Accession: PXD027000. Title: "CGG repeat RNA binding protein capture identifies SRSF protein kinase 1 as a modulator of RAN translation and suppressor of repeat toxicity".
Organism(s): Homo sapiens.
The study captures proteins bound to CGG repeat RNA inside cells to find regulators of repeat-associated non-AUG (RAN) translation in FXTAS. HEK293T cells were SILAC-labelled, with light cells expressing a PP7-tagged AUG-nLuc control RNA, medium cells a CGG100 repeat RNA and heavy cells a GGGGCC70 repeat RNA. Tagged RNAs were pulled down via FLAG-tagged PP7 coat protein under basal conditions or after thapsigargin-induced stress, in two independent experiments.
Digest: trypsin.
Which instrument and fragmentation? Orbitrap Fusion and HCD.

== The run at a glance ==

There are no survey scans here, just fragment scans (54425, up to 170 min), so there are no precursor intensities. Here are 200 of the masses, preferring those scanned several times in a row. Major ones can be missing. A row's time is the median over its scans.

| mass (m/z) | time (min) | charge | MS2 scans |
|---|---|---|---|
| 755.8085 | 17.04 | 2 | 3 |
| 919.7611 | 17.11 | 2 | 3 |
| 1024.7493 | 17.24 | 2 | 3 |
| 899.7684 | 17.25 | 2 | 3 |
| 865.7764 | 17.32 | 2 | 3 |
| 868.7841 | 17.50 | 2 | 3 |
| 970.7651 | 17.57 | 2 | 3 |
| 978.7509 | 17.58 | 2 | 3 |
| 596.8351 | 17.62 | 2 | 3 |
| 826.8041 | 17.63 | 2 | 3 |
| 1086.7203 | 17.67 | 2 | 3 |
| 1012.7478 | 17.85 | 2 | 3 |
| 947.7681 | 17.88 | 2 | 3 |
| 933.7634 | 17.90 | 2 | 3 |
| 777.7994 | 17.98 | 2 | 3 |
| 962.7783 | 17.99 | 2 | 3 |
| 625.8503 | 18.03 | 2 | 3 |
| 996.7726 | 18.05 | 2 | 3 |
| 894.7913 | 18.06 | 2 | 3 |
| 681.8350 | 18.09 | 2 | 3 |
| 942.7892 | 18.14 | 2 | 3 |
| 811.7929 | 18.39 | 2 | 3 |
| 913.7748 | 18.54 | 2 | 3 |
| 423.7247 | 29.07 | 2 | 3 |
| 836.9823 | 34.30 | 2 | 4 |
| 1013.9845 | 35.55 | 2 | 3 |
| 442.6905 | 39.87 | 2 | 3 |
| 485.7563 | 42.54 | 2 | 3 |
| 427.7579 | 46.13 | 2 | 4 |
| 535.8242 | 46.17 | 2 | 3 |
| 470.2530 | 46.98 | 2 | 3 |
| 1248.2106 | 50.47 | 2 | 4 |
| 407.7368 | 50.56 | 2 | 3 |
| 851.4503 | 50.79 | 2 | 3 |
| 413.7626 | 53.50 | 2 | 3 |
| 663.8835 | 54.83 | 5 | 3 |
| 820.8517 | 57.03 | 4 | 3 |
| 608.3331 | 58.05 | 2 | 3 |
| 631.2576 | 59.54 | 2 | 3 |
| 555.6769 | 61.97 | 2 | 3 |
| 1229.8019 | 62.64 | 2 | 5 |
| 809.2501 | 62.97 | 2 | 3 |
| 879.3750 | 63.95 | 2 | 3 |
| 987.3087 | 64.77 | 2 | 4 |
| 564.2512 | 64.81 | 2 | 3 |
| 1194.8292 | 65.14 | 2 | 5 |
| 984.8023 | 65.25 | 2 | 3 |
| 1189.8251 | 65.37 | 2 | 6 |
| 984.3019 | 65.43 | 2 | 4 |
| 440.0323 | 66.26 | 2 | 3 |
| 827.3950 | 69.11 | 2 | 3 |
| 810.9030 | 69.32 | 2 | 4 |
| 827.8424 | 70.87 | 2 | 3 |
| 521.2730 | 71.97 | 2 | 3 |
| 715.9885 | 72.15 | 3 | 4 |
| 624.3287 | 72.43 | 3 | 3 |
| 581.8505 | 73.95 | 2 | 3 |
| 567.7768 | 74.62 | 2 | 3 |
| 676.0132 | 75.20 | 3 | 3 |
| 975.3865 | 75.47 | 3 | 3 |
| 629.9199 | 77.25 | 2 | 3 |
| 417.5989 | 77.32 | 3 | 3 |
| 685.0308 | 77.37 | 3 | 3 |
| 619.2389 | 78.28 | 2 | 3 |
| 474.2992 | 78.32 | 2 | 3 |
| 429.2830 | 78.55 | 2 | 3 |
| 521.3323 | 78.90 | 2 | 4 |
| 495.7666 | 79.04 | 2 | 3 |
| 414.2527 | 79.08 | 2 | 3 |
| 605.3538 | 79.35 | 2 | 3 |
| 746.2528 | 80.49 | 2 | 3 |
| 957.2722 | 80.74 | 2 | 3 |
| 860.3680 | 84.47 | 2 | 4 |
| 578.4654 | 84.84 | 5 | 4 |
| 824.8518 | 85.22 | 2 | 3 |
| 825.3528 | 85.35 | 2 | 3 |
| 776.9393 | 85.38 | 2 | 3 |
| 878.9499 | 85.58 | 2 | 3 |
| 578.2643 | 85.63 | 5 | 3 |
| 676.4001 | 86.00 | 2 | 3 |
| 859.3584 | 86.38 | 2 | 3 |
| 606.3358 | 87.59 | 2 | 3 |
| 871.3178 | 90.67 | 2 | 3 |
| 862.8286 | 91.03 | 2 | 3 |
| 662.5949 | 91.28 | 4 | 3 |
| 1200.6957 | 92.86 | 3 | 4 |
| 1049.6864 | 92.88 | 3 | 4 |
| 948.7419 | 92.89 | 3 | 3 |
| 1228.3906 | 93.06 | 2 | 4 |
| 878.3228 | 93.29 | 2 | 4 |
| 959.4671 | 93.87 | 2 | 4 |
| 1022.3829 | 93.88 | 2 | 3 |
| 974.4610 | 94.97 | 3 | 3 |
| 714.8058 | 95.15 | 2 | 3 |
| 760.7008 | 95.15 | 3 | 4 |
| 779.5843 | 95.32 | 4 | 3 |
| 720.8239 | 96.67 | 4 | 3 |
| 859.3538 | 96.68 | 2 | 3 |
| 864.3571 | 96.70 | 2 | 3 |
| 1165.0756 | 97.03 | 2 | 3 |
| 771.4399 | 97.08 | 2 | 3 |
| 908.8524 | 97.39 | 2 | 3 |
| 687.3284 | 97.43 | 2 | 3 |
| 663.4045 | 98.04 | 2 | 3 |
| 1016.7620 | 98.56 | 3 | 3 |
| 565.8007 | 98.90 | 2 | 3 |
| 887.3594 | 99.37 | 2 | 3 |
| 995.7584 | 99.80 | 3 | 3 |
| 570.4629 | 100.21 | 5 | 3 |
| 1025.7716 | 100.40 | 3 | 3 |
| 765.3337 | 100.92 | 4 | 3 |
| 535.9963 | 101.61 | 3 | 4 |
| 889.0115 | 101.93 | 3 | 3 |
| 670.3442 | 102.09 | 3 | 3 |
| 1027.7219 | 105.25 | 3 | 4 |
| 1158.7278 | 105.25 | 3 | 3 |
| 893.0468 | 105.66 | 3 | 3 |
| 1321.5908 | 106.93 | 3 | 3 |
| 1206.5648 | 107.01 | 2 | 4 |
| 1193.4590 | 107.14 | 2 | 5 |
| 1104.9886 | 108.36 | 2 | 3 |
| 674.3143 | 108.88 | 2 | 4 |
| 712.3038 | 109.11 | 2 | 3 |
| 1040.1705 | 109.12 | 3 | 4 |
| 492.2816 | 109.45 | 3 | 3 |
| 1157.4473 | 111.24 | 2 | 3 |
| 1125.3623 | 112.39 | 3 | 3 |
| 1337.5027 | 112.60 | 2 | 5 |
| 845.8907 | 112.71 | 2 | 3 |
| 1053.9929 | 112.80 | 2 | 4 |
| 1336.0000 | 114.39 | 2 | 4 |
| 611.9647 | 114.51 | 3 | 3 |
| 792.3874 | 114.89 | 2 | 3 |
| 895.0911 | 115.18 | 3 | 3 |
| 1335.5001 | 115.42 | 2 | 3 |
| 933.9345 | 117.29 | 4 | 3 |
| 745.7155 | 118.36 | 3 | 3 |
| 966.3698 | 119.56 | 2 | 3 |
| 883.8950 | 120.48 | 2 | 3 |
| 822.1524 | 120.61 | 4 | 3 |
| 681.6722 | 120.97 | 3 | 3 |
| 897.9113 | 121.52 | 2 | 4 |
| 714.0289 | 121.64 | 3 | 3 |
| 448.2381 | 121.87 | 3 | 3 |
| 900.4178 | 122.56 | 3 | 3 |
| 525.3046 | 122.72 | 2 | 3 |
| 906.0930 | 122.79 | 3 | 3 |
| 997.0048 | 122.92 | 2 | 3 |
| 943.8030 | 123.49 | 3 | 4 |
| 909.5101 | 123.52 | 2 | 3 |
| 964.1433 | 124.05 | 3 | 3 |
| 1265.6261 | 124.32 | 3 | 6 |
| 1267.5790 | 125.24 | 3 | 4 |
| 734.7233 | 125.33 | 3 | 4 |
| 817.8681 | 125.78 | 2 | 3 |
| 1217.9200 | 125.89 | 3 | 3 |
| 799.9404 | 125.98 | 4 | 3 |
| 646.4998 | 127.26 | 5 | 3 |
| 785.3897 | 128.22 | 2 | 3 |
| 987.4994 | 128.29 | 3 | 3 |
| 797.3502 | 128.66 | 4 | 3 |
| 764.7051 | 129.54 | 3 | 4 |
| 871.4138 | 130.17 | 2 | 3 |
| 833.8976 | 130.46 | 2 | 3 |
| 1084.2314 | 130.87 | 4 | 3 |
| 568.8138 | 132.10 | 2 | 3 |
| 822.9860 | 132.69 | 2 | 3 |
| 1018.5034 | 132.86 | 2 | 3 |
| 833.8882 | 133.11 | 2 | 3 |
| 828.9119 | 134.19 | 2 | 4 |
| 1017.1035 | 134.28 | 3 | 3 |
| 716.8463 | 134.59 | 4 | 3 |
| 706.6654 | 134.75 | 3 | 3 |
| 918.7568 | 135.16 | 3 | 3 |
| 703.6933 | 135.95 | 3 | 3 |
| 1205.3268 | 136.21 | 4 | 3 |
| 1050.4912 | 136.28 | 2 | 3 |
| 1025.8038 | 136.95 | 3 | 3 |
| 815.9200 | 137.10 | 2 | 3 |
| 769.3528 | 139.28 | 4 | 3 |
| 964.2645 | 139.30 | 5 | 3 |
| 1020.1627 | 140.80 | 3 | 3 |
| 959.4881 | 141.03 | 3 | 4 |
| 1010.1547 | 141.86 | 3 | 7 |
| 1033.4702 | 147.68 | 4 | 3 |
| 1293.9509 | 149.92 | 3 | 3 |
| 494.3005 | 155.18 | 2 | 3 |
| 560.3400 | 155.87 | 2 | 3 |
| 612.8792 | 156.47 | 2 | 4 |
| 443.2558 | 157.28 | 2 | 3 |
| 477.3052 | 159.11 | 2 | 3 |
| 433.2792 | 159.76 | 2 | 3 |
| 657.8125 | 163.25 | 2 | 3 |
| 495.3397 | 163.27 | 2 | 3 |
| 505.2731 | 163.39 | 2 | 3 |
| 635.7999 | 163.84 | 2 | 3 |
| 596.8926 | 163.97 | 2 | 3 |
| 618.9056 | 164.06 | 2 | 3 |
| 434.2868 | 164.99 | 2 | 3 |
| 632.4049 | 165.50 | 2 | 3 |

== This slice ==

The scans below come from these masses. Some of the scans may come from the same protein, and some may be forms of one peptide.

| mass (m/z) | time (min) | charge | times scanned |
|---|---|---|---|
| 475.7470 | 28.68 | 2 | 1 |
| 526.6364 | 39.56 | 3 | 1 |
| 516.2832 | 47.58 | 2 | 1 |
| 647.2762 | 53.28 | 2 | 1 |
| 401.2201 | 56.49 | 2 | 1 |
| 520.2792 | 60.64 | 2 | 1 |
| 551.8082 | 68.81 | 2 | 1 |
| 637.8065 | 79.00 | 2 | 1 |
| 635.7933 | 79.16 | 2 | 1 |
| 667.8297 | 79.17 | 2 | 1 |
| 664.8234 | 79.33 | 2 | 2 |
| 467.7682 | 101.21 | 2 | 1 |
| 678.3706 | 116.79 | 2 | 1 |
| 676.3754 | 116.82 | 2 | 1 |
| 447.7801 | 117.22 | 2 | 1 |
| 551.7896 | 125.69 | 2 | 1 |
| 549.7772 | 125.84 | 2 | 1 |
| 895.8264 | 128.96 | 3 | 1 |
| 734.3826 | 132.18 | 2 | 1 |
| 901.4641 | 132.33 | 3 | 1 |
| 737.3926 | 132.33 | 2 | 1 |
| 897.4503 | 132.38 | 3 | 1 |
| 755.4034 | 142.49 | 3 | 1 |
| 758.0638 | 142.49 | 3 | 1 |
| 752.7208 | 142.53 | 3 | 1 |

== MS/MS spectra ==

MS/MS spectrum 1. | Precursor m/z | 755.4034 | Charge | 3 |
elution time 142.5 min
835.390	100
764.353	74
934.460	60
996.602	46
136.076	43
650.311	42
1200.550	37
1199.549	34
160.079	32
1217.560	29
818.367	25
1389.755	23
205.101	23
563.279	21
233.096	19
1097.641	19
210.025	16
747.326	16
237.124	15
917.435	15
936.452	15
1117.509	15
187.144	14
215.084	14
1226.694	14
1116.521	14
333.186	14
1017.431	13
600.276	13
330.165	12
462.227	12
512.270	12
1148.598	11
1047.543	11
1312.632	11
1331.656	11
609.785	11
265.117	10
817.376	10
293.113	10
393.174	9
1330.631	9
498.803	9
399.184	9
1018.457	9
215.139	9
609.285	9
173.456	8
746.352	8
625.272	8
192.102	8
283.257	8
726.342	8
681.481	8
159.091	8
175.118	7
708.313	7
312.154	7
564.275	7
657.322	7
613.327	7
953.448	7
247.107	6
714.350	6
Sequence: MTLDTLSIYETPSMGLLDK(+4.03)K(+4.03)
ID confidence: high, 90%
Ion assignments:
y9+ 996.60
imm(Y) 136.08
y12+ 1389.76
a2+ 205.10
b2+ 233.10
y10+ 1097.64
b2-H2O+ 215.08
y11+ 1226.69
TLD internal 330.17
y9++ 498.80
y2+ 283.26
y6+ 681.48
TLD-H2O internal 312.15
b6-H2O+ 657.32

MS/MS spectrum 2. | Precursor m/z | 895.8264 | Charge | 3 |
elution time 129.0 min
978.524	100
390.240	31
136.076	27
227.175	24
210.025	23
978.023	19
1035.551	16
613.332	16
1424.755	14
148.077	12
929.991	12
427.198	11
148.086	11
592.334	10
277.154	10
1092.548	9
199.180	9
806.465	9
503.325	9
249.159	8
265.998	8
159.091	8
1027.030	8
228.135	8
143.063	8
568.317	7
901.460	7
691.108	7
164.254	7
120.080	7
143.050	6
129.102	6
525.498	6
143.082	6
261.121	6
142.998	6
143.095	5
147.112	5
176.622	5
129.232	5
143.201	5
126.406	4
Sequence: LLYILNPPETQVEK(+8.01)EQITGQIDK(+8.01)
ID confidence: high, 90%
Ion assignments:
y17++ 978.52
b3+ 390.24
imm(Y) 136.08
b2+ 227.18
y18++ 1035.55
y16++ 929.99
LY internal 277.15
a2+ 199.18
b4+ 503.33
LY-CO internal 249.16
y18-NH3++ 1027.03
LN internal 228.14
y5+ 568.32

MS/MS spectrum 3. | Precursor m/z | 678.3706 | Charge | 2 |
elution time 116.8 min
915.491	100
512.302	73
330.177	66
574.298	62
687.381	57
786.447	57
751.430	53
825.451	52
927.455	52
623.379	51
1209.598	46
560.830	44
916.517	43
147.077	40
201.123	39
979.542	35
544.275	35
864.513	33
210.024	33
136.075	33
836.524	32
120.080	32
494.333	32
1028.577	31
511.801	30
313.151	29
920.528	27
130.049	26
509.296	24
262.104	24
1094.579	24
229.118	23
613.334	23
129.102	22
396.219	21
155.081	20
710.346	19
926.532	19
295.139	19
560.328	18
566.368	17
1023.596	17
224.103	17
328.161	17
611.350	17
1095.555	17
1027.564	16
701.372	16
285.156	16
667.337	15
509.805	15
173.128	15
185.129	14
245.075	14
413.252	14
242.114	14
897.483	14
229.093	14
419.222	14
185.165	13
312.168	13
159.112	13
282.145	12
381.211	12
Sequence: VGGNIEVLGFNAR(+10.01)
ID confidence: very high, 99%
Ion assignments:
y8+ 915.49
y5+ 574.30
y6+ 687.38
y7+ 786.45
imm(F) 120.08
y9+ 1028.58
a2+ 129.10
b4+ 328.16
GNI internal 285.16
y1+ 185.13
y8-H2O+ 897.48
GGN internal 229.09

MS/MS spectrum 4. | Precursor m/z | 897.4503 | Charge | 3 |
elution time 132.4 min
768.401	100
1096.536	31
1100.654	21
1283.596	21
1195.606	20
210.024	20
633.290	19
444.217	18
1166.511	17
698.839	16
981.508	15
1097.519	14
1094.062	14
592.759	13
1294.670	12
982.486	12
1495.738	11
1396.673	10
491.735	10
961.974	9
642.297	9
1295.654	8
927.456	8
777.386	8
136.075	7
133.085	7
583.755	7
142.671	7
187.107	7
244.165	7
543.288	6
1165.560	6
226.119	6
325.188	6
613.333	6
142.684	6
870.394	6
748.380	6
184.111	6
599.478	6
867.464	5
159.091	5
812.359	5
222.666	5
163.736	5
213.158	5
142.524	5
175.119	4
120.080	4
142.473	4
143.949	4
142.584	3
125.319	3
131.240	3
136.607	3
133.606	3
Sequence: DRPQEADGIDSVIVVDNVPQVGPDR
ID confidence: very high, 99%
Ion assignments:
y7+ 768.40
y10+ 1096.54
b12+ 1283.60
y11+ 1195.61
b12-H2O++ 633.29
y4+ 444.22
b11-H2O+ 1166.51
b13++ 698.84
y9+ 981.51
b11++ 592.76
y12+ 1294.67
b14+ 1495.74
b13+ 1396.67
b9++ 491.74
b18++ 961.97
b12++ 642.30
b11-H2O++ 583.76
SV internal 187.11
y5+ 543.29
PQ internal 226.12
VPQ internal 325.19
b14++ 748.38
y8+ 867.46
b7+ 812.36
VI internal 213.16
y1+ 175.12

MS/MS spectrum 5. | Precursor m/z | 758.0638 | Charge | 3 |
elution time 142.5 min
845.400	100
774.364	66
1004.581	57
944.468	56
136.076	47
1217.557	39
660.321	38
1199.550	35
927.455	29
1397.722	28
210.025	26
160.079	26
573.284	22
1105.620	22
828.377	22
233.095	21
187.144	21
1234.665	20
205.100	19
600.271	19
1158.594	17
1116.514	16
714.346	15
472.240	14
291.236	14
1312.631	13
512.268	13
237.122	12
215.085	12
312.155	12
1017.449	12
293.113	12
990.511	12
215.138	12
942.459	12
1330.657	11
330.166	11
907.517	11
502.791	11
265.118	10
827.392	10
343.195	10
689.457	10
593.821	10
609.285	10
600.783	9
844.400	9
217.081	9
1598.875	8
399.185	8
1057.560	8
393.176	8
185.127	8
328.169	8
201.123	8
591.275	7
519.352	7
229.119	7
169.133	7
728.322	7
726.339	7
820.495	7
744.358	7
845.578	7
Against scan 1, the neutral mass is about 7.98 Da heavier. Recurring here: scan 1's b2+. Shifted by that mass, divided by the ion's charge: scan 1's y2+ to 291.24, y6+ to 689.46, y9+ to 1004.58, y9++ to 502.79, y10+ to 1105.62.
Sequence: MTLDTLSIYETPSMGLLDK(+8.01)K(+8.01)
ID confidence: very high, 99%
Ion assignments:
y9+ 1004.58
imm(Y) 136.08
y12+ 1397.72
y10+ 1105.62
b2+ 233.10
y11+ 1234.67
a2+ 205.10
y2+ 291.24
b2-H2O+ 215.09
TLD-H2O internal 312.16
TLD internal 330.17
y8+ 907.52
y9++ 502.79
y6+ 689.46
b3-H2O+ 328.17
y4+ 519.35
y7+ 820.50
b7-H2O+ 744.36

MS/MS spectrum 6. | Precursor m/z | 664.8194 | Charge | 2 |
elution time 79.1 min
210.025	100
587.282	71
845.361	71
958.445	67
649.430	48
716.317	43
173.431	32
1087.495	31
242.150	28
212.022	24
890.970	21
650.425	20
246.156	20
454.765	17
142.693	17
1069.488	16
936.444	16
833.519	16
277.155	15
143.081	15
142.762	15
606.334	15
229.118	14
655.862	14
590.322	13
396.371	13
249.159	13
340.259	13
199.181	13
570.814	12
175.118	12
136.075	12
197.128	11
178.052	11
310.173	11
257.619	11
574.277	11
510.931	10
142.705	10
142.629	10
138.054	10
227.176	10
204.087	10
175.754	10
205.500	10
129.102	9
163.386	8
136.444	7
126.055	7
Sequence: AAVELEEPEDAR
ID confidence: very high, 99%
Ion assignments:
y5+ 587.28
y7+ 845.36
y8+ 958.45
y6+ 716.32
y9+ 1087.50
b3+ 242.15
y2+ 246.16
y9-H2O+ 1069.49
b2+ 143.08
y1+ 175.12

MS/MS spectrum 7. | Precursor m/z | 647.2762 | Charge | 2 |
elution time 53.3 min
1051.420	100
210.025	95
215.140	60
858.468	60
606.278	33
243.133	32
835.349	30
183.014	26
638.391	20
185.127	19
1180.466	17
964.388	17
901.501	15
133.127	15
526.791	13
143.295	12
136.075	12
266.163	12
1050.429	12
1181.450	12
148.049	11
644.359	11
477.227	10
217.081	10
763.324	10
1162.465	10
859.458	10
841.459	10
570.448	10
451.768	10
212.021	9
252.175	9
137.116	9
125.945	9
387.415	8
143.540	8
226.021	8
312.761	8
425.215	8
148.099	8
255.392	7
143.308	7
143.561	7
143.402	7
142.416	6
Sequence: LESENDEYER(+10.01)
ID confidence: very high, 99%
Ion assignments:
y8+ 1051.42
a2+ 215.14
y4+ 606.28
b2+ 243.13
y6+ 835.35
y1+ 185.13
y9+ 1180.47
y7+ 964.39
imm(Y) 136.08
y3+ 477.23
ES internal 217.08
y9-H2O+ 1162.47

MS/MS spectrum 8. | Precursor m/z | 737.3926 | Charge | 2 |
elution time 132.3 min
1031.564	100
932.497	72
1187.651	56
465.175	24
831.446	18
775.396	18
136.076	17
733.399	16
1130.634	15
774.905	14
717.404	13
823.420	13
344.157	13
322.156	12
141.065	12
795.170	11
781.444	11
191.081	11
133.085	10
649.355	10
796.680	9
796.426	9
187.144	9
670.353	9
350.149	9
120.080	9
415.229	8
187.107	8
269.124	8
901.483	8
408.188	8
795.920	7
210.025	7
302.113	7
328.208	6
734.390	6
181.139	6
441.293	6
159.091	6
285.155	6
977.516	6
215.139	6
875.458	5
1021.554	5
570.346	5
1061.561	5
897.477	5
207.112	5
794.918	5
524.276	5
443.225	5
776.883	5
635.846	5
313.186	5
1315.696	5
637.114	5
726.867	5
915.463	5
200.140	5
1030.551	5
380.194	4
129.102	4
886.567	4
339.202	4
Sequence: GTQGVVTNFEIFR(+6.02)
ID confidence: very high, 99%
Ion assignments:
y8+ 1031.56
y7+ 932.50
y10+ 1187.65
y6+ 831.45
y9+ 1130.63
y5+ 717.40
b4+ 344.16
b2-H2O+ 141.07
y11-H2O++ 649.36
imm(F) 120.08
a5+ 415.23
b3-H2O+ 269.12
y2+ 328.21
y1+ 181.14
y3+ 441.29
QGV internal 285.16
b5+ 443.23
y7-NH3+ 915.46

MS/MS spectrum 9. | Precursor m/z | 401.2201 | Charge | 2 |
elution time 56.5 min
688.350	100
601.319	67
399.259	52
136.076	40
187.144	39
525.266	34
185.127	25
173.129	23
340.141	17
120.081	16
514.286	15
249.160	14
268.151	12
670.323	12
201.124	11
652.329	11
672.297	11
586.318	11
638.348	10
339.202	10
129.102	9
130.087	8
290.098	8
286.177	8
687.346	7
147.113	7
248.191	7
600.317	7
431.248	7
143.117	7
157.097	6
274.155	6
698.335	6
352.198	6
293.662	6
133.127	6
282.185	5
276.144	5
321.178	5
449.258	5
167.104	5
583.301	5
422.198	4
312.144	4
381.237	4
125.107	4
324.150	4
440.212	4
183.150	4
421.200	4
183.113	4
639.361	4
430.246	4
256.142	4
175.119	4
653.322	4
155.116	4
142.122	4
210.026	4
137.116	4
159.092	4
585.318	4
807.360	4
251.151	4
Sequence: LSSDLTR(+10.01)
ID confidence: very high, 99%
Ion assignments:
y6+ 688.35
y5+ 601.32
y3+ 399.26
y1+ 185.13
a2+ 173.13
y4+ 514.29
b2+ 201.12
SSD internal 290.10
y2+ 286.18
b2-H2O+ 183.11

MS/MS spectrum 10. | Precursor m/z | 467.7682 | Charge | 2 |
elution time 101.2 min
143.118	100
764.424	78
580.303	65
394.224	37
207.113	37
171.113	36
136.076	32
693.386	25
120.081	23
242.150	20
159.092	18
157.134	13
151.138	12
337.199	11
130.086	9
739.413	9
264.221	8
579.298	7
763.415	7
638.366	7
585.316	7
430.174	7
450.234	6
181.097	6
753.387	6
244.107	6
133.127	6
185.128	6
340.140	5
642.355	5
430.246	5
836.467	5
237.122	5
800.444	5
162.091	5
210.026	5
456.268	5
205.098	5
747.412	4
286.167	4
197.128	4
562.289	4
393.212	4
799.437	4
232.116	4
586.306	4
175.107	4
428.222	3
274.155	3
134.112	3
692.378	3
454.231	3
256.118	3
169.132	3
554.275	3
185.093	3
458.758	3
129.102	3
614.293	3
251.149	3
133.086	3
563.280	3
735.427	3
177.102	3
Sequence: GIALWGGEK(+4.03)
ID confidence: very high, 99%
Ion assignments:
a2+ 143.12
y7+ 764.42
y5+ 580.30
y4+ 394.22
b2+ 171.11
y6+ 693.39
b3+ 242.15
imm(W) 159.09
IA-CO internal 157.13
y1+ 151.14
y3+ 337.20
WGGE internal 430.17
WG internal 244.11
y1-H2O+ 133.13
IA internal 185.13
y5-H2O+ 562.29
y1-NH3+ 134.11
prec-H2O++ 458.76
y5-NH3+ 563.28

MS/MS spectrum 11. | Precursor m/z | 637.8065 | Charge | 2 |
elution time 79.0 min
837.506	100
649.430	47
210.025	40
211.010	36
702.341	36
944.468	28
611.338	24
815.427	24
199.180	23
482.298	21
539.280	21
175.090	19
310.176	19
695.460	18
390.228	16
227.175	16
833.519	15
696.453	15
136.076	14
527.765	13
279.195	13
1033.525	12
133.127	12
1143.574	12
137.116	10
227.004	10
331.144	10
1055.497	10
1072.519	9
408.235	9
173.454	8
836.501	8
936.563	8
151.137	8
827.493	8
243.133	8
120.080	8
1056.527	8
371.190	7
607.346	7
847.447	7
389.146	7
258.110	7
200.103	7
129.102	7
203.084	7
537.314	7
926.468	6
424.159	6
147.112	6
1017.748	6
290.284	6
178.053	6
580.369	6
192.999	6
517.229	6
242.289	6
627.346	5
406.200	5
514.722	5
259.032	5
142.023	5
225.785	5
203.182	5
Sequence: MAQELYMEQK(+4.03)
ID confidence: very high, 99%
Ion assignments:
y5+ 702.34
y7+ 944.47
y6+ 815.43
y4+ 539.28
a2+ 175.09
y3-H2O+ 390.23
imm(Y) 136.08
y8-H2O++ 527.77
y2+ 279.20
y1-H2O+ 133.13
y9+ 1143.57
b3+ 331.14
y8-NH3+ 1055.50
y8+ 1072.52
y3+ 408.24
y1+ 151.14
QEL internal 371.19
MEQ internal 389.15
b2+ 203.08
y7-H2O+ 926.47

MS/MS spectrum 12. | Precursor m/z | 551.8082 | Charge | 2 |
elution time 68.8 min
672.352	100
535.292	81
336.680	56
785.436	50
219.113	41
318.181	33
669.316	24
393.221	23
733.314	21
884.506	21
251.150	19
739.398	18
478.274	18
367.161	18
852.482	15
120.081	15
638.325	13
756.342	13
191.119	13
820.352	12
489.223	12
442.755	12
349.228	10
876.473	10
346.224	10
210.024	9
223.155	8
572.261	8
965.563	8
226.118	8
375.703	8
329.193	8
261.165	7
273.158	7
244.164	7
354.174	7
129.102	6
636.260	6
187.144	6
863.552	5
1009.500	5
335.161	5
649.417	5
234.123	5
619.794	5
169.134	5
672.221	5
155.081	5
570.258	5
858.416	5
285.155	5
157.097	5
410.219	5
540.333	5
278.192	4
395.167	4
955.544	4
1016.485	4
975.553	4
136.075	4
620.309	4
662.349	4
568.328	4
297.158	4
Sequence: FAVLHGEAPR(+6.02)
ID confidence: very high, 99%
Ion assignments:
y6+ 672.35
y5+ 535.29
y6++ 336.68
y7+ 785.44
b2+ 219.11
b3+ 318.18
y7++ 393.22
y8+ 884.51
LH internal 251.15
y4+ 478.27
imm(F) 120.08
a2+ 191.12
y8++ 442.76
y3+ 349.23
LH-CO internal 223.16
y2-NH3+ 261.17
a5+ 540.33
y2+ 278.19
HGEA internal 395.17
y9+ 955.54
b5+ 568.33

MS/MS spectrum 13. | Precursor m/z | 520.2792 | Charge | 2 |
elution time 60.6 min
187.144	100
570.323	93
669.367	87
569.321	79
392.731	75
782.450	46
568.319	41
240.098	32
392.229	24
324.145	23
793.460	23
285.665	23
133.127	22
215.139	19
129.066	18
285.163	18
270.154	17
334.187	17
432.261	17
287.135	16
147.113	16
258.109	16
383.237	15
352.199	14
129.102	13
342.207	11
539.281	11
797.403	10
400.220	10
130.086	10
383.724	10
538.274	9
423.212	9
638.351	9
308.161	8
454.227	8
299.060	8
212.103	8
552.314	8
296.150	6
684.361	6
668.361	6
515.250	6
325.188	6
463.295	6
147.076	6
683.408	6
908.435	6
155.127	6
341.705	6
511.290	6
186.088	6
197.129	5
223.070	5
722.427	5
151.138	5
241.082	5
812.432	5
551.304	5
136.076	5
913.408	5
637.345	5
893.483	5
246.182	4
Sequence: EQITGQIDK(+8.01)
ID confidence: very high, 99%
Ion assignments:
y6+ 669.37
y7+ 782.45
y5+ 568.32
b2-H2O+ 240.10
y2+ 270.15
TGQ internal 287.14
b2+ 258.11
y3+ 383.24
QITG internal 400.22
b4-H2O+ 454.23
y1+ 155.13
b2-NH3+ 241.08
y8-NH3+ 893.48

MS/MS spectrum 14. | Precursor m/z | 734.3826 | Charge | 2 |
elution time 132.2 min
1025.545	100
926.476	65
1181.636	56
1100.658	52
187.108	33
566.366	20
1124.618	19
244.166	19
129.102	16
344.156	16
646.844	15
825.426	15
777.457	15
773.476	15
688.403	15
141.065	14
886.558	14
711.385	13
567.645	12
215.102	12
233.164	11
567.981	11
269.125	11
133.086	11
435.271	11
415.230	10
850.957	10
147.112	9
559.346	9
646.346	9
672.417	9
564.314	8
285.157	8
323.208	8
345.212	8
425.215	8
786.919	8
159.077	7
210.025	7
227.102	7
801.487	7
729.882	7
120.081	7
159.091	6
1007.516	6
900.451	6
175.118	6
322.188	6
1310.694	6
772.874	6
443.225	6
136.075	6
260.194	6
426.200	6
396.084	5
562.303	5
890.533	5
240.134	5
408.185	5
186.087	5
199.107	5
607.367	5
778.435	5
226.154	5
Relative to scan 8, the neutral mass is about 6.02 Da lighter. The peaks in common include scan 8's b4+ and b5+. Moved by the same mass: scan 8's y1+ to 175.12, y2+ to 322.19, y3+ to 435.27, y5+ to 711.39, y6+ to 825.43.
Sequence: GTQGVVTNFEIFR
ID confidence: very high, 99%
Ion assignments:
y8+ 1025.55
y7+ 926.48
y10+ 1181.64
y9+ 1124.62
b4+ 344.16
y11-NH3++ 646.84
y6+ 825.43
b2-H2O+ 141.07
y5+ 711.39
b3-H2O+ 269.13
y3+ 435.27
a5+ 415.23
y11-H2O++ 646.35
y4+ 564.31
QGV internal 285.16
b5-H2O+ 425.22
b2+ 159.08
imm(F) 120.08
y1+ 175.12
y2+ 322.19
b5+ 443.23
b5-NH3+ 426.20
QG internal 186.09

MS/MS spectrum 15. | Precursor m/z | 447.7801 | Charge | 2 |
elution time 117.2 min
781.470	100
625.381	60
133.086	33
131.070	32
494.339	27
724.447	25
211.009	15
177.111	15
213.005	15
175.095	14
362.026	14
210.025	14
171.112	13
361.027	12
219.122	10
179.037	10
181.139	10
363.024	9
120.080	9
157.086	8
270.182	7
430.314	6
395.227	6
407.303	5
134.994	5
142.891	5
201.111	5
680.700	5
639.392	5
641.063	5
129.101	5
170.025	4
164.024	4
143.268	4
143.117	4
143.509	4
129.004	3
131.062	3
Sequence: IGVMSLIR(+6.02)
ID confidence: very high, 99%
Ion assignments:
y7+ 781.47
y5+ 625.38
y4+ 494.34
y6+ 724.45
b2+ 171.11
y1+ 181.14
b3+ 270.18
y3+ 407.30
a2+ 143.12

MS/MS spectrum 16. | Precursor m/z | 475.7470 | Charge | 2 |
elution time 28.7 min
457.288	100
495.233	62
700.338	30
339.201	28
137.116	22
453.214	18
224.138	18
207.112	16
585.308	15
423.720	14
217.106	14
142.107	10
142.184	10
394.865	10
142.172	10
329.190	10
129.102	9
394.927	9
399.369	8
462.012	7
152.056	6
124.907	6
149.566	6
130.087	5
Sequence: NK(+8.01)DSASGQK(+8.01)
ID confidence: moderate, 75%
Ion assignments:
y7+ 700.34
y1-H2O+ 137.12
b4+ 453.21
y6+ 585.31

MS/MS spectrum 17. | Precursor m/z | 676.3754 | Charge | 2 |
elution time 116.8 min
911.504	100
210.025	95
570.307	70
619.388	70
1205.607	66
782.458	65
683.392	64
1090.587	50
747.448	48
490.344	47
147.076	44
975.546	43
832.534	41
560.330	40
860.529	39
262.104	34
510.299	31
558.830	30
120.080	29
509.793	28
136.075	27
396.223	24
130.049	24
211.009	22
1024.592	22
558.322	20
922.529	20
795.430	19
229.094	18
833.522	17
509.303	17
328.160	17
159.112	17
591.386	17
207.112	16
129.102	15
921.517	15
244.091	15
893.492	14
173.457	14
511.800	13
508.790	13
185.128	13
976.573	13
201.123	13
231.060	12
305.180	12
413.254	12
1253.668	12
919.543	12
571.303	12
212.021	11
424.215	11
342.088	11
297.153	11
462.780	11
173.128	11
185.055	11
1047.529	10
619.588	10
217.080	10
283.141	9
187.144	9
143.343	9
Compared with scan 3, the neutral mass is about 3.99 Da lighter. Recurring here: that scan's b4+. Shifted by that mass: scan 3's y5+ to 570.31, y6+ to 683.39, y7+ to 782.46, y8+ to 911.50, y9+ to 1024.59.
Sequence: VGGNIEVLGFNAR(+6.02)
ID confidence: high, 90%
Ion assignments:
y8+ 911.50
y5+ 570.31
y7+ 782.46
y6+ 683.39
imm(F) 120.08
y9+ 1024.59
GGN internal 229.09
b4+ 328.16
a2+ 129.10
y8-H2O+ 893.49
b5-NH3+ 424.22

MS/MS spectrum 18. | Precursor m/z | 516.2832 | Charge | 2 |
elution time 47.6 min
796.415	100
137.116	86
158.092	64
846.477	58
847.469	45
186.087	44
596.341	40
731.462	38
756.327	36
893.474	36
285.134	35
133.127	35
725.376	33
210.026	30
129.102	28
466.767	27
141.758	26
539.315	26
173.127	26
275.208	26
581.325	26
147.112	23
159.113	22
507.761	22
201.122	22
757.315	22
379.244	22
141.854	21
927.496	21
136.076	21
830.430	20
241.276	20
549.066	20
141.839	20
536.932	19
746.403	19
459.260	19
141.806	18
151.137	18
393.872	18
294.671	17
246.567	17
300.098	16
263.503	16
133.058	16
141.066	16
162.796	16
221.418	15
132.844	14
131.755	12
Sequence: NADGYK(+4.03)LDK(+4.03)
ID confidence: very high, 99%
Ion assignments:
a2+ 158.09
y7+ 846.48
b2+ 186.09
y6+ 731.46
y1-H2O+ 133.13
prec-NH3++ 507.76
y3+ 379.24
imm(Y) 136.08
y8++ 459.26
y1+ 151.14

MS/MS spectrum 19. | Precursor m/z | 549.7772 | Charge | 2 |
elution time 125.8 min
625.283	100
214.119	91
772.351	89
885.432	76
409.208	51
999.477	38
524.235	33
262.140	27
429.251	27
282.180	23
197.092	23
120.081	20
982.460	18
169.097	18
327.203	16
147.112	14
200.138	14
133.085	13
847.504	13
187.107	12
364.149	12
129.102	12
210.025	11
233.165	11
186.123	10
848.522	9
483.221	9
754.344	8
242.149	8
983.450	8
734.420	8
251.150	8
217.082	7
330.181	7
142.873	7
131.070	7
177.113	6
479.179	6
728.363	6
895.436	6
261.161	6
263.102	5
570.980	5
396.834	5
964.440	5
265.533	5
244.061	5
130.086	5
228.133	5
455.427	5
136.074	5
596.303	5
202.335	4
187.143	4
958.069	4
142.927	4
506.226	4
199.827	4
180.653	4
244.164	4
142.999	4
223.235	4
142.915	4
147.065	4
Sequence: VNLFTDFDK
ID confidence: very high, 99%
Ion assignments:
y5+ 625.28
b2+ 214.12
y6+ 772.35
y7+ 885.43
y3+ 409.21
y8+ 999.48
y4+ 524.24
y2+ 262.14
b2-NH3+ 197.09
imm(F) 120.08
y8-NH3+ 982.46
b3+ 327.20
y1+ 147.11
NL-CO internal 200.14
FTD internal 364.15
y1-H2O+ 129.10
LF-CO internal 233.17
a2+ 186.12
y6-H2O+ 754.34
TD internal 217.08
TDFD internal 479.18
LF internal 261.16
DF internal 263.10
y1-NH3+ 130.09
NL internal 228.13
y4-H2O+ 506.23

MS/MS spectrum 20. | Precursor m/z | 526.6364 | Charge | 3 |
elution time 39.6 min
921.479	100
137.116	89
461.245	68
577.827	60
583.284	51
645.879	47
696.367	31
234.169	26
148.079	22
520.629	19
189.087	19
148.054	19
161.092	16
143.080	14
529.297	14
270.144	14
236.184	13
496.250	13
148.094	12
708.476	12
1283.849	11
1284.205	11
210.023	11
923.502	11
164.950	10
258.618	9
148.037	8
Sequence: STVK(+8.01)PK(+8.01)PQLSHSSR(+10.01)
ID confidence: very high, 99%
Ion assignments:
y8+ 921.48
y8++ 461.25
y10++ 577.83
y5+ 583.28
y11++ 645.88
y6+ 696.37
K(+8.01)P internal 234.17
prec-H2O+++ 520.63
b2+ 189.09
a2+ 161.09
y9++ 529.30
b3-H2O+ 270.14
VK(+8.01) internal 236.18
y4+ 496.25

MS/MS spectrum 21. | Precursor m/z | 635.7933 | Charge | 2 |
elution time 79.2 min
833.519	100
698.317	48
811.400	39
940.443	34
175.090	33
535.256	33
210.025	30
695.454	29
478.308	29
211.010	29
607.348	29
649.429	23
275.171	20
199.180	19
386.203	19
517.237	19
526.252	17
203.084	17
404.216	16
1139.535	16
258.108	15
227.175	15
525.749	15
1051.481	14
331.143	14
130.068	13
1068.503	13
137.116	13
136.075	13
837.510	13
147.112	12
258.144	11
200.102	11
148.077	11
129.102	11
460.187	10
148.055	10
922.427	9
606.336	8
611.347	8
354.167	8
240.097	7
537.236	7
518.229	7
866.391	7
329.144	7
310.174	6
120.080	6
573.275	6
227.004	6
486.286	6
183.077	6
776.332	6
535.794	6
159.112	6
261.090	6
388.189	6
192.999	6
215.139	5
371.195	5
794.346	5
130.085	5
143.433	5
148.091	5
Compared with scan 11, the neutral mass is about 4.03 Da lighter. The peaks in common include scan 11's b2+ and b3+. Shifted by that mass: that scan's y1+ to 147.11, y2+ to 275.17, y3+ to 404.22, y4+ to 535.26, y5+ to 698.32.
Sequence: MAQELYMEQK
ID confidence: very high, 99%
Ion assignments:
y5+ 698.32
y6+ 811.40
y7+ 940.44
a2+ 175.09
y4+ 535.26
y2+ 275.17
y3-H2O+ 386.20
y4-H2O+ 517.24
y8-H2O++ isotope 526.25
b2+ 203.08
y3+ 404.22
y9+ 1139.54
QE internal 258.11
y8-H2O++ 525.75
y8-NH3+ 1051.48
b3+ 331.14
y8+ 1068.50
imm(Y) 136.08
y1+ 147.11
y2-NH3+ 258.14
AQ internal 200.10
y1-H2O+ 129.10
b4+ 460.19
y7-H2O+ 922.43
QE-H2O internal 240.10
ELYM internal 537.24
y4-NH3+ 518.23
AQE internal 329.14
b5+ 573.28
ME internal 261.09
QEL internal 371.20
y1-NH3+ 130.09

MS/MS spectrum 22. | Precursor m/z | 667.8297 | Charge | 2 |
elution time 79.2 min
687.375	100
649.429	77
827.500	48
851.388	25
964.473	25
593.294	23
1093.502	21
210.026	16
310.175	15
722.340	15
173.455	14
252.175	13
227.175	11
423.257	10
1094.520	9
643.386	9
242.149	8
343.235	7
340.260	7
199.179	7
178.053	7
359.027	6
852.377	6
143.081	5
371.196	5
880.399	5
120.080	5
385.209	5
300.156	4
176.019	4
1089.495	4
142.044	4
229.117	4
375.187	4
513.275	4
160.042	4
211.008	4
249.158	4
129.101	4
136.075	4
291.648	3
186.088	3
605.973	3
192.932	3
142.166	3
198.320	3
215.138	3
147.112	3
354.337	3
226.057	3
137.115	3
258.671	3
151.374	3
Against scan 6, this peptide measures about 6.02 Da heavier. Recurring here: scan 6's b2+ and b3+. Moved by the same mass: that scan's y2+ to 252.18, y5+ to 593.29, y6+ to 722.34, y7+ to 851.39, y8+ to 964.47.
Sequence: AAVELEEPEDAR(+6.02)
ID confidence: very high, 99%
Ion assignments:
y7+ 851.39
y8+ 964.47
y5+ 593.29
y9+ 1093.50
y6+ 722.34
y2+ 252.18
b3+ 242.15
b2+ 143.08
b4+ 371.20
AVE internal 300.16

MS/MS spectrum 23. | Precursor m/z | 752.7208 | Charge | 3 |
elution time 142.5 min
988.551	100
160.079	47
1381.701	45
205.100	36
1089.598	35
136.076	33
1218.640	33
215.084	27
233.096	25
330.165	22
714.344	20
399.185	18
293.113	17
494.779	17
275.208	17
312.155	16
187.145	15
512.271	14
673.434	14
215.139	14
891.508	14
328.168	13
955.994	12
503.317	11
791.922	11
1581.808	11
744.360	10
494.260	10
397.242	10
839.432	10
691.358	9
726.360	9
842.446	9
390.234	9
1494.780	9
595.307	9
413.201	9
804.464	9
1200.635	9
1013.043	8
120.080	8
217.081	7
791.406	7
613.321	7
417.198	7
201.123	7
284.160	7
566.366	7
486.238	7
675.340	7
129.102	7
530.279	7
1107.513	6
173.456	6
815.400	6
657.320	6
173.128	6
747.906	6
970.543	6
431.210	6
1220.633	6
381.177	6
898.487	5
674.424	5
Relative to scan 1, this peptide measures about 8.05 Da lighter. Recurring here: that scan's b2+. Shifted by that mass, divided by the ion's charge: scan 1's y2+ to 275.21, y6+ to 673.43, y9+ to 988.55, y9++ to 494.78, y10+ to 1089.60.
Sequence: MTLDTLSIYETPSMGLLDKK
ID confidence: very high, 99%
Ion assignments:
y9+ 988.55
y12+ 1381.70
a2+ 205.10
y10+ 1089.60
imm(Y) 136.08
y11+ 1218.64
b2-H2O+ 215.08
b2+ 233.10
TLD internal 330.17
YE internal 293.11
y9++ 494.78
y2+ 275.21
TLD-H2O internal 312.16
TL-CO internal 187.15
y6+ 673.43
TL internal 215.14
y8+ 891.51
b3-H2O+ 328.17
y17++ 955.99
y4+ 503.32
y14+ 1581.81
b7-H2O+ 744.36
y15-NH3++ 839.43
y12++ 691.36
y3+ 390.23
y13+ 1494.78
y7+ 804.46
y11-H2O+ 1200.64
DT internal 217.08
y14++ 791.41
DTLS internal 417.20
LS internal 201.12
PSMGL internal 486.24
b6+ 675.34
y1-H2O+ 129.10
b6-H2O+ 657.32
LS-CO internal 173.13
y13++ 747.91
y9-H2O+ 970.54
TLDT internal 431.21
y16++ 898.49

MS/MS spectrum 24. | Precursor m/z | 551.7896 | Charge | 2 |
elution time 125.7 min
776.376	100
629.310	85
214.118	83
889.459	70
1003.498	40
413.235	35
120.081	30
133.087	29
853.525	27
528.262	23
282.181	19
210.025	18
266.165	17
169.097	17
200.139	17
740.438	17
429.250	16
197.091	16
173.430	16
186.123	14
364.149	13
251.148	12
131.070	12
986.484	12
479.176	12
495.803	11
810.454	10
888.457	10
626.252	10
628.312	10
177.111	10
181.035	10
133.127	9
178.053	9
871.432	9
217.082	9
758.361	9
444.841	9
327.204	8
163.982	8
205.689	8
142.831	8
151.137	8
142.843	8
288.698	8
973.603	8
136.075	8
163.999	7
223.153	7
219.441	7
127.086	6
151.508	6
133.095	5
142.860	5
Against scan 19, the neutral mass is about 4.02 Da heavier. The peaks in common include scan 19's b2+ and b3+. Shifted by that mass: that scan's y1+ to 151.14, y2+ to 266.17, y3+ to 413.24, y4+ to 528.26, y5+ to 629.31.
Sequence: VNLFTDFDK(+4.03)
ID confidence: very high, 99%
Ion assignments:
y6+ 776.38
y5+ 629.31
b2+ 214.12
y7+ 889.46
y8+ 1003.50
y3+ 413.24
imm(F) 120.08
y4+ 528.26
y2+ 266.17
b2-NH3+ 197.09
a2+ 186.12
FTD internal 364.15
y8-NH3+ 986.48
TDFD internal 479.18
y1-H2O+ 133.13
TD internal 217.08
y6-H2O+ 758.36
b3+ 327.20
y1+ 151.14

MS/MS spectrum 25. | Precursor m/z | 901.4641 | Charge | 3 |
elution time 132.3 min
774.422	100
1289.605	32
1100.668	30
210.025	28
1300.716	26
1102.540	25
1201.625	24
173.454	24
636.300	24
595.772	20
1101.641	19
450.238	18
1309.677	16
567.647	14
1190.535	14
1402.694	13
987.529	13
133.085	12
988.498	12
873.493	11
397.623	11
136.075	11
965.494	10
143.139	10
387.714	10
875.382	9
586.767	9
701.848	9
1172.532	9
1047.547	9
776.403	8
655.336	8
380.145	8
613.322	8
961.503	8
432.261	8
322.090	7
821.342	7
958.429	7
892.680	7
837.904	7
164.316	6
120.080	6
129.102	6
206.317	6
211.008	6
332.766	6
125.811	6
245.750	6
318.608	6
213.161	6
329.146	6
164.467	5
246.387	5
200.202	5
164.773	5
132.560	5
Sequence: DR(+6.02)PQEADGIDSVIVVDNVPQVGPDR(+6.02)
ID confidence: high, 90%
Ion assignments:
y7+ 774.42
b12+ 1289.61
y12+ 1300.72
y10+ 1102.54
y11+ 1201.63
b12-H2O++ 636.30
b11++ 595.77
y4+ 450.24
b11+ 1190.54
b13+ 1402.69
y9+ 987.53
b9+ 988.50
y8+ 873.49
y7++ 387.71
b8+ 875.38
b11-H2O++ 586.77
b13++ 701.85
b11-H2O+ 1172.53
VI internal 213.16
QEA internal 329.15

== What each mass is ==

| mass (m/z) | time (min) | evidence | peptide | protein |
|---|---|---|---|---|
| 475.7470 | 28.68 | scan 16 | NK(+8.01)DSASGQK(+8.01) (uncertain) | RBBP6, if the peptide is right |
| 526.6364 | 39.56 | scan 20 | STVK(+8.01)PK(+8.01)PQLSHSSR(+10.01) | RBBP6 |
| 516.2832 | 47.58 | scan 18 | NADGYK(+4.03)LDK(+4.03) | EIF3B |
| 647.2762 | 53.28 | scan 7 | LESENDEYER(+10.01) | PRPF6 |
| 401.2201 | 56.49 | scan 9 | LSSDLTR(+10.01) | RBBP6 (or a close relative) |
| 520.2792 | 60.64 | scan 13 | EQITGQIDK(+8.01) | RBBP6 |
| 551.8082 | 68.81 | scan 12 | FAVLHGEAPR(+6.02) | EIF3B |
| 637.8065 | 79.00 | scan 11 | MAQELYMEQK(+4.03) | EIF3B |
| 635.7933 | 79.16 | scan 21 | MAQELYMEQK | EIF3B |
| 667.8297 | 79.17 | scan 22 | AAVELEEPEDAR(+6.02) | PRPF6 |
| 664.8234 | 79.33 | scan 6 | AAVELEEPEDAR | PRPF6 |
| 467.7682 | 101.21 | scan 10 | GIALWGGEK(+4.03) | EIF3B |
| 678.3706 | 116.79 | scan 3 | VGGNIEVLGFNAR(+10.01) | CHD4 (or a close relative) |
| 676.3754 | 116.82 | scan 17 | VGGNIEVLGFNAR(+6.02) | CHD4 (or a close relative) |
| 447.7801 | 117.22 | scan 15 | IGVMSLIR(+6.02) | CHD4 |
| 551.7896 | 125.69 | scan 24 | VNLFTDFDK(+4.03) | EIF3B |
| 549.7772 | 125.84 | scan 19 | VNLFTDFDK | EIF3B |
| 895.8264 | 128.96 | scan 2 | LLYILNPPETQVEK(+8.01)EQITGQIDK(+8.01) | RBBP6 |
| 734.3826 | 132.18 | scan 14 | GTQGVVTNFEIFR | EIF3B |
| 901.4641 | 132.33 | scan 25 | DR(+6.02)PQEADGIDSVIVVDNVPQVGPDR(+6.02) | EIF3B |
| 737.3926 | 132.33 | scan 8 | GTQGVVTNFEIFR(+6.02) | EIF3B |
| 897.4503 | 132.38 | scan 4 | DRPQEADGIDSVIVVDNVPQVGPDR | EIF3B |
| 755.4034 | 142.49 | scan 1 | MTLDTLSIYETPSMGLLDK(+4.03)K(+4.03) | EIF3B |
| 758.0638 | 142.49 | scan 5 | MTLDTLSIYETPSMGLLDK(+8.01)K(+8.01) | EIF3B |
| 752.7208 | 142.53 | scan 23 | MTLDTLSIYETPSMGLLDKK | EIF3B |

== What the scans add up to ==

- Scans 1, 4, 5, 8, 10, 11, 12, 14, 18, 19, 21, 23, 24 and 25: 8 peptides of Eukaryotic translation initiation factor 3 subunit B (EIF3B, P55884). These scans cover residues 175-199, 249-257, 263-271, 356-364, 441-460, 536-548, 577-586 and 763-772 of its 814 residues.
- Scans 2, 9, 13 and 20: 4 peptides of E3 ubiquitin-protein ligase RBBP6 (RBBP6, Q7Z6E9). These scans cover residues 1587-1630 of its 1792 residues. 1 of the peptides could also come from a close relative. Scan 16 may belong here too.
- Scans 3, 15 and 17: 2 peptides of Chromodomain-helicase-DNA-binding protein 4 (CHD4, Q14839). These scans cover residues 1407-1419 and 1496-1503 of its 1912 residues. 1 of the peptides could also come from a close relative.
- Scans 6, 7 and 22: 2 peptides of Pre-mRNA-processing factor 6 (PRPF6, O94906). These scans cover residues 409-420 and 651-660 of its 941 residues.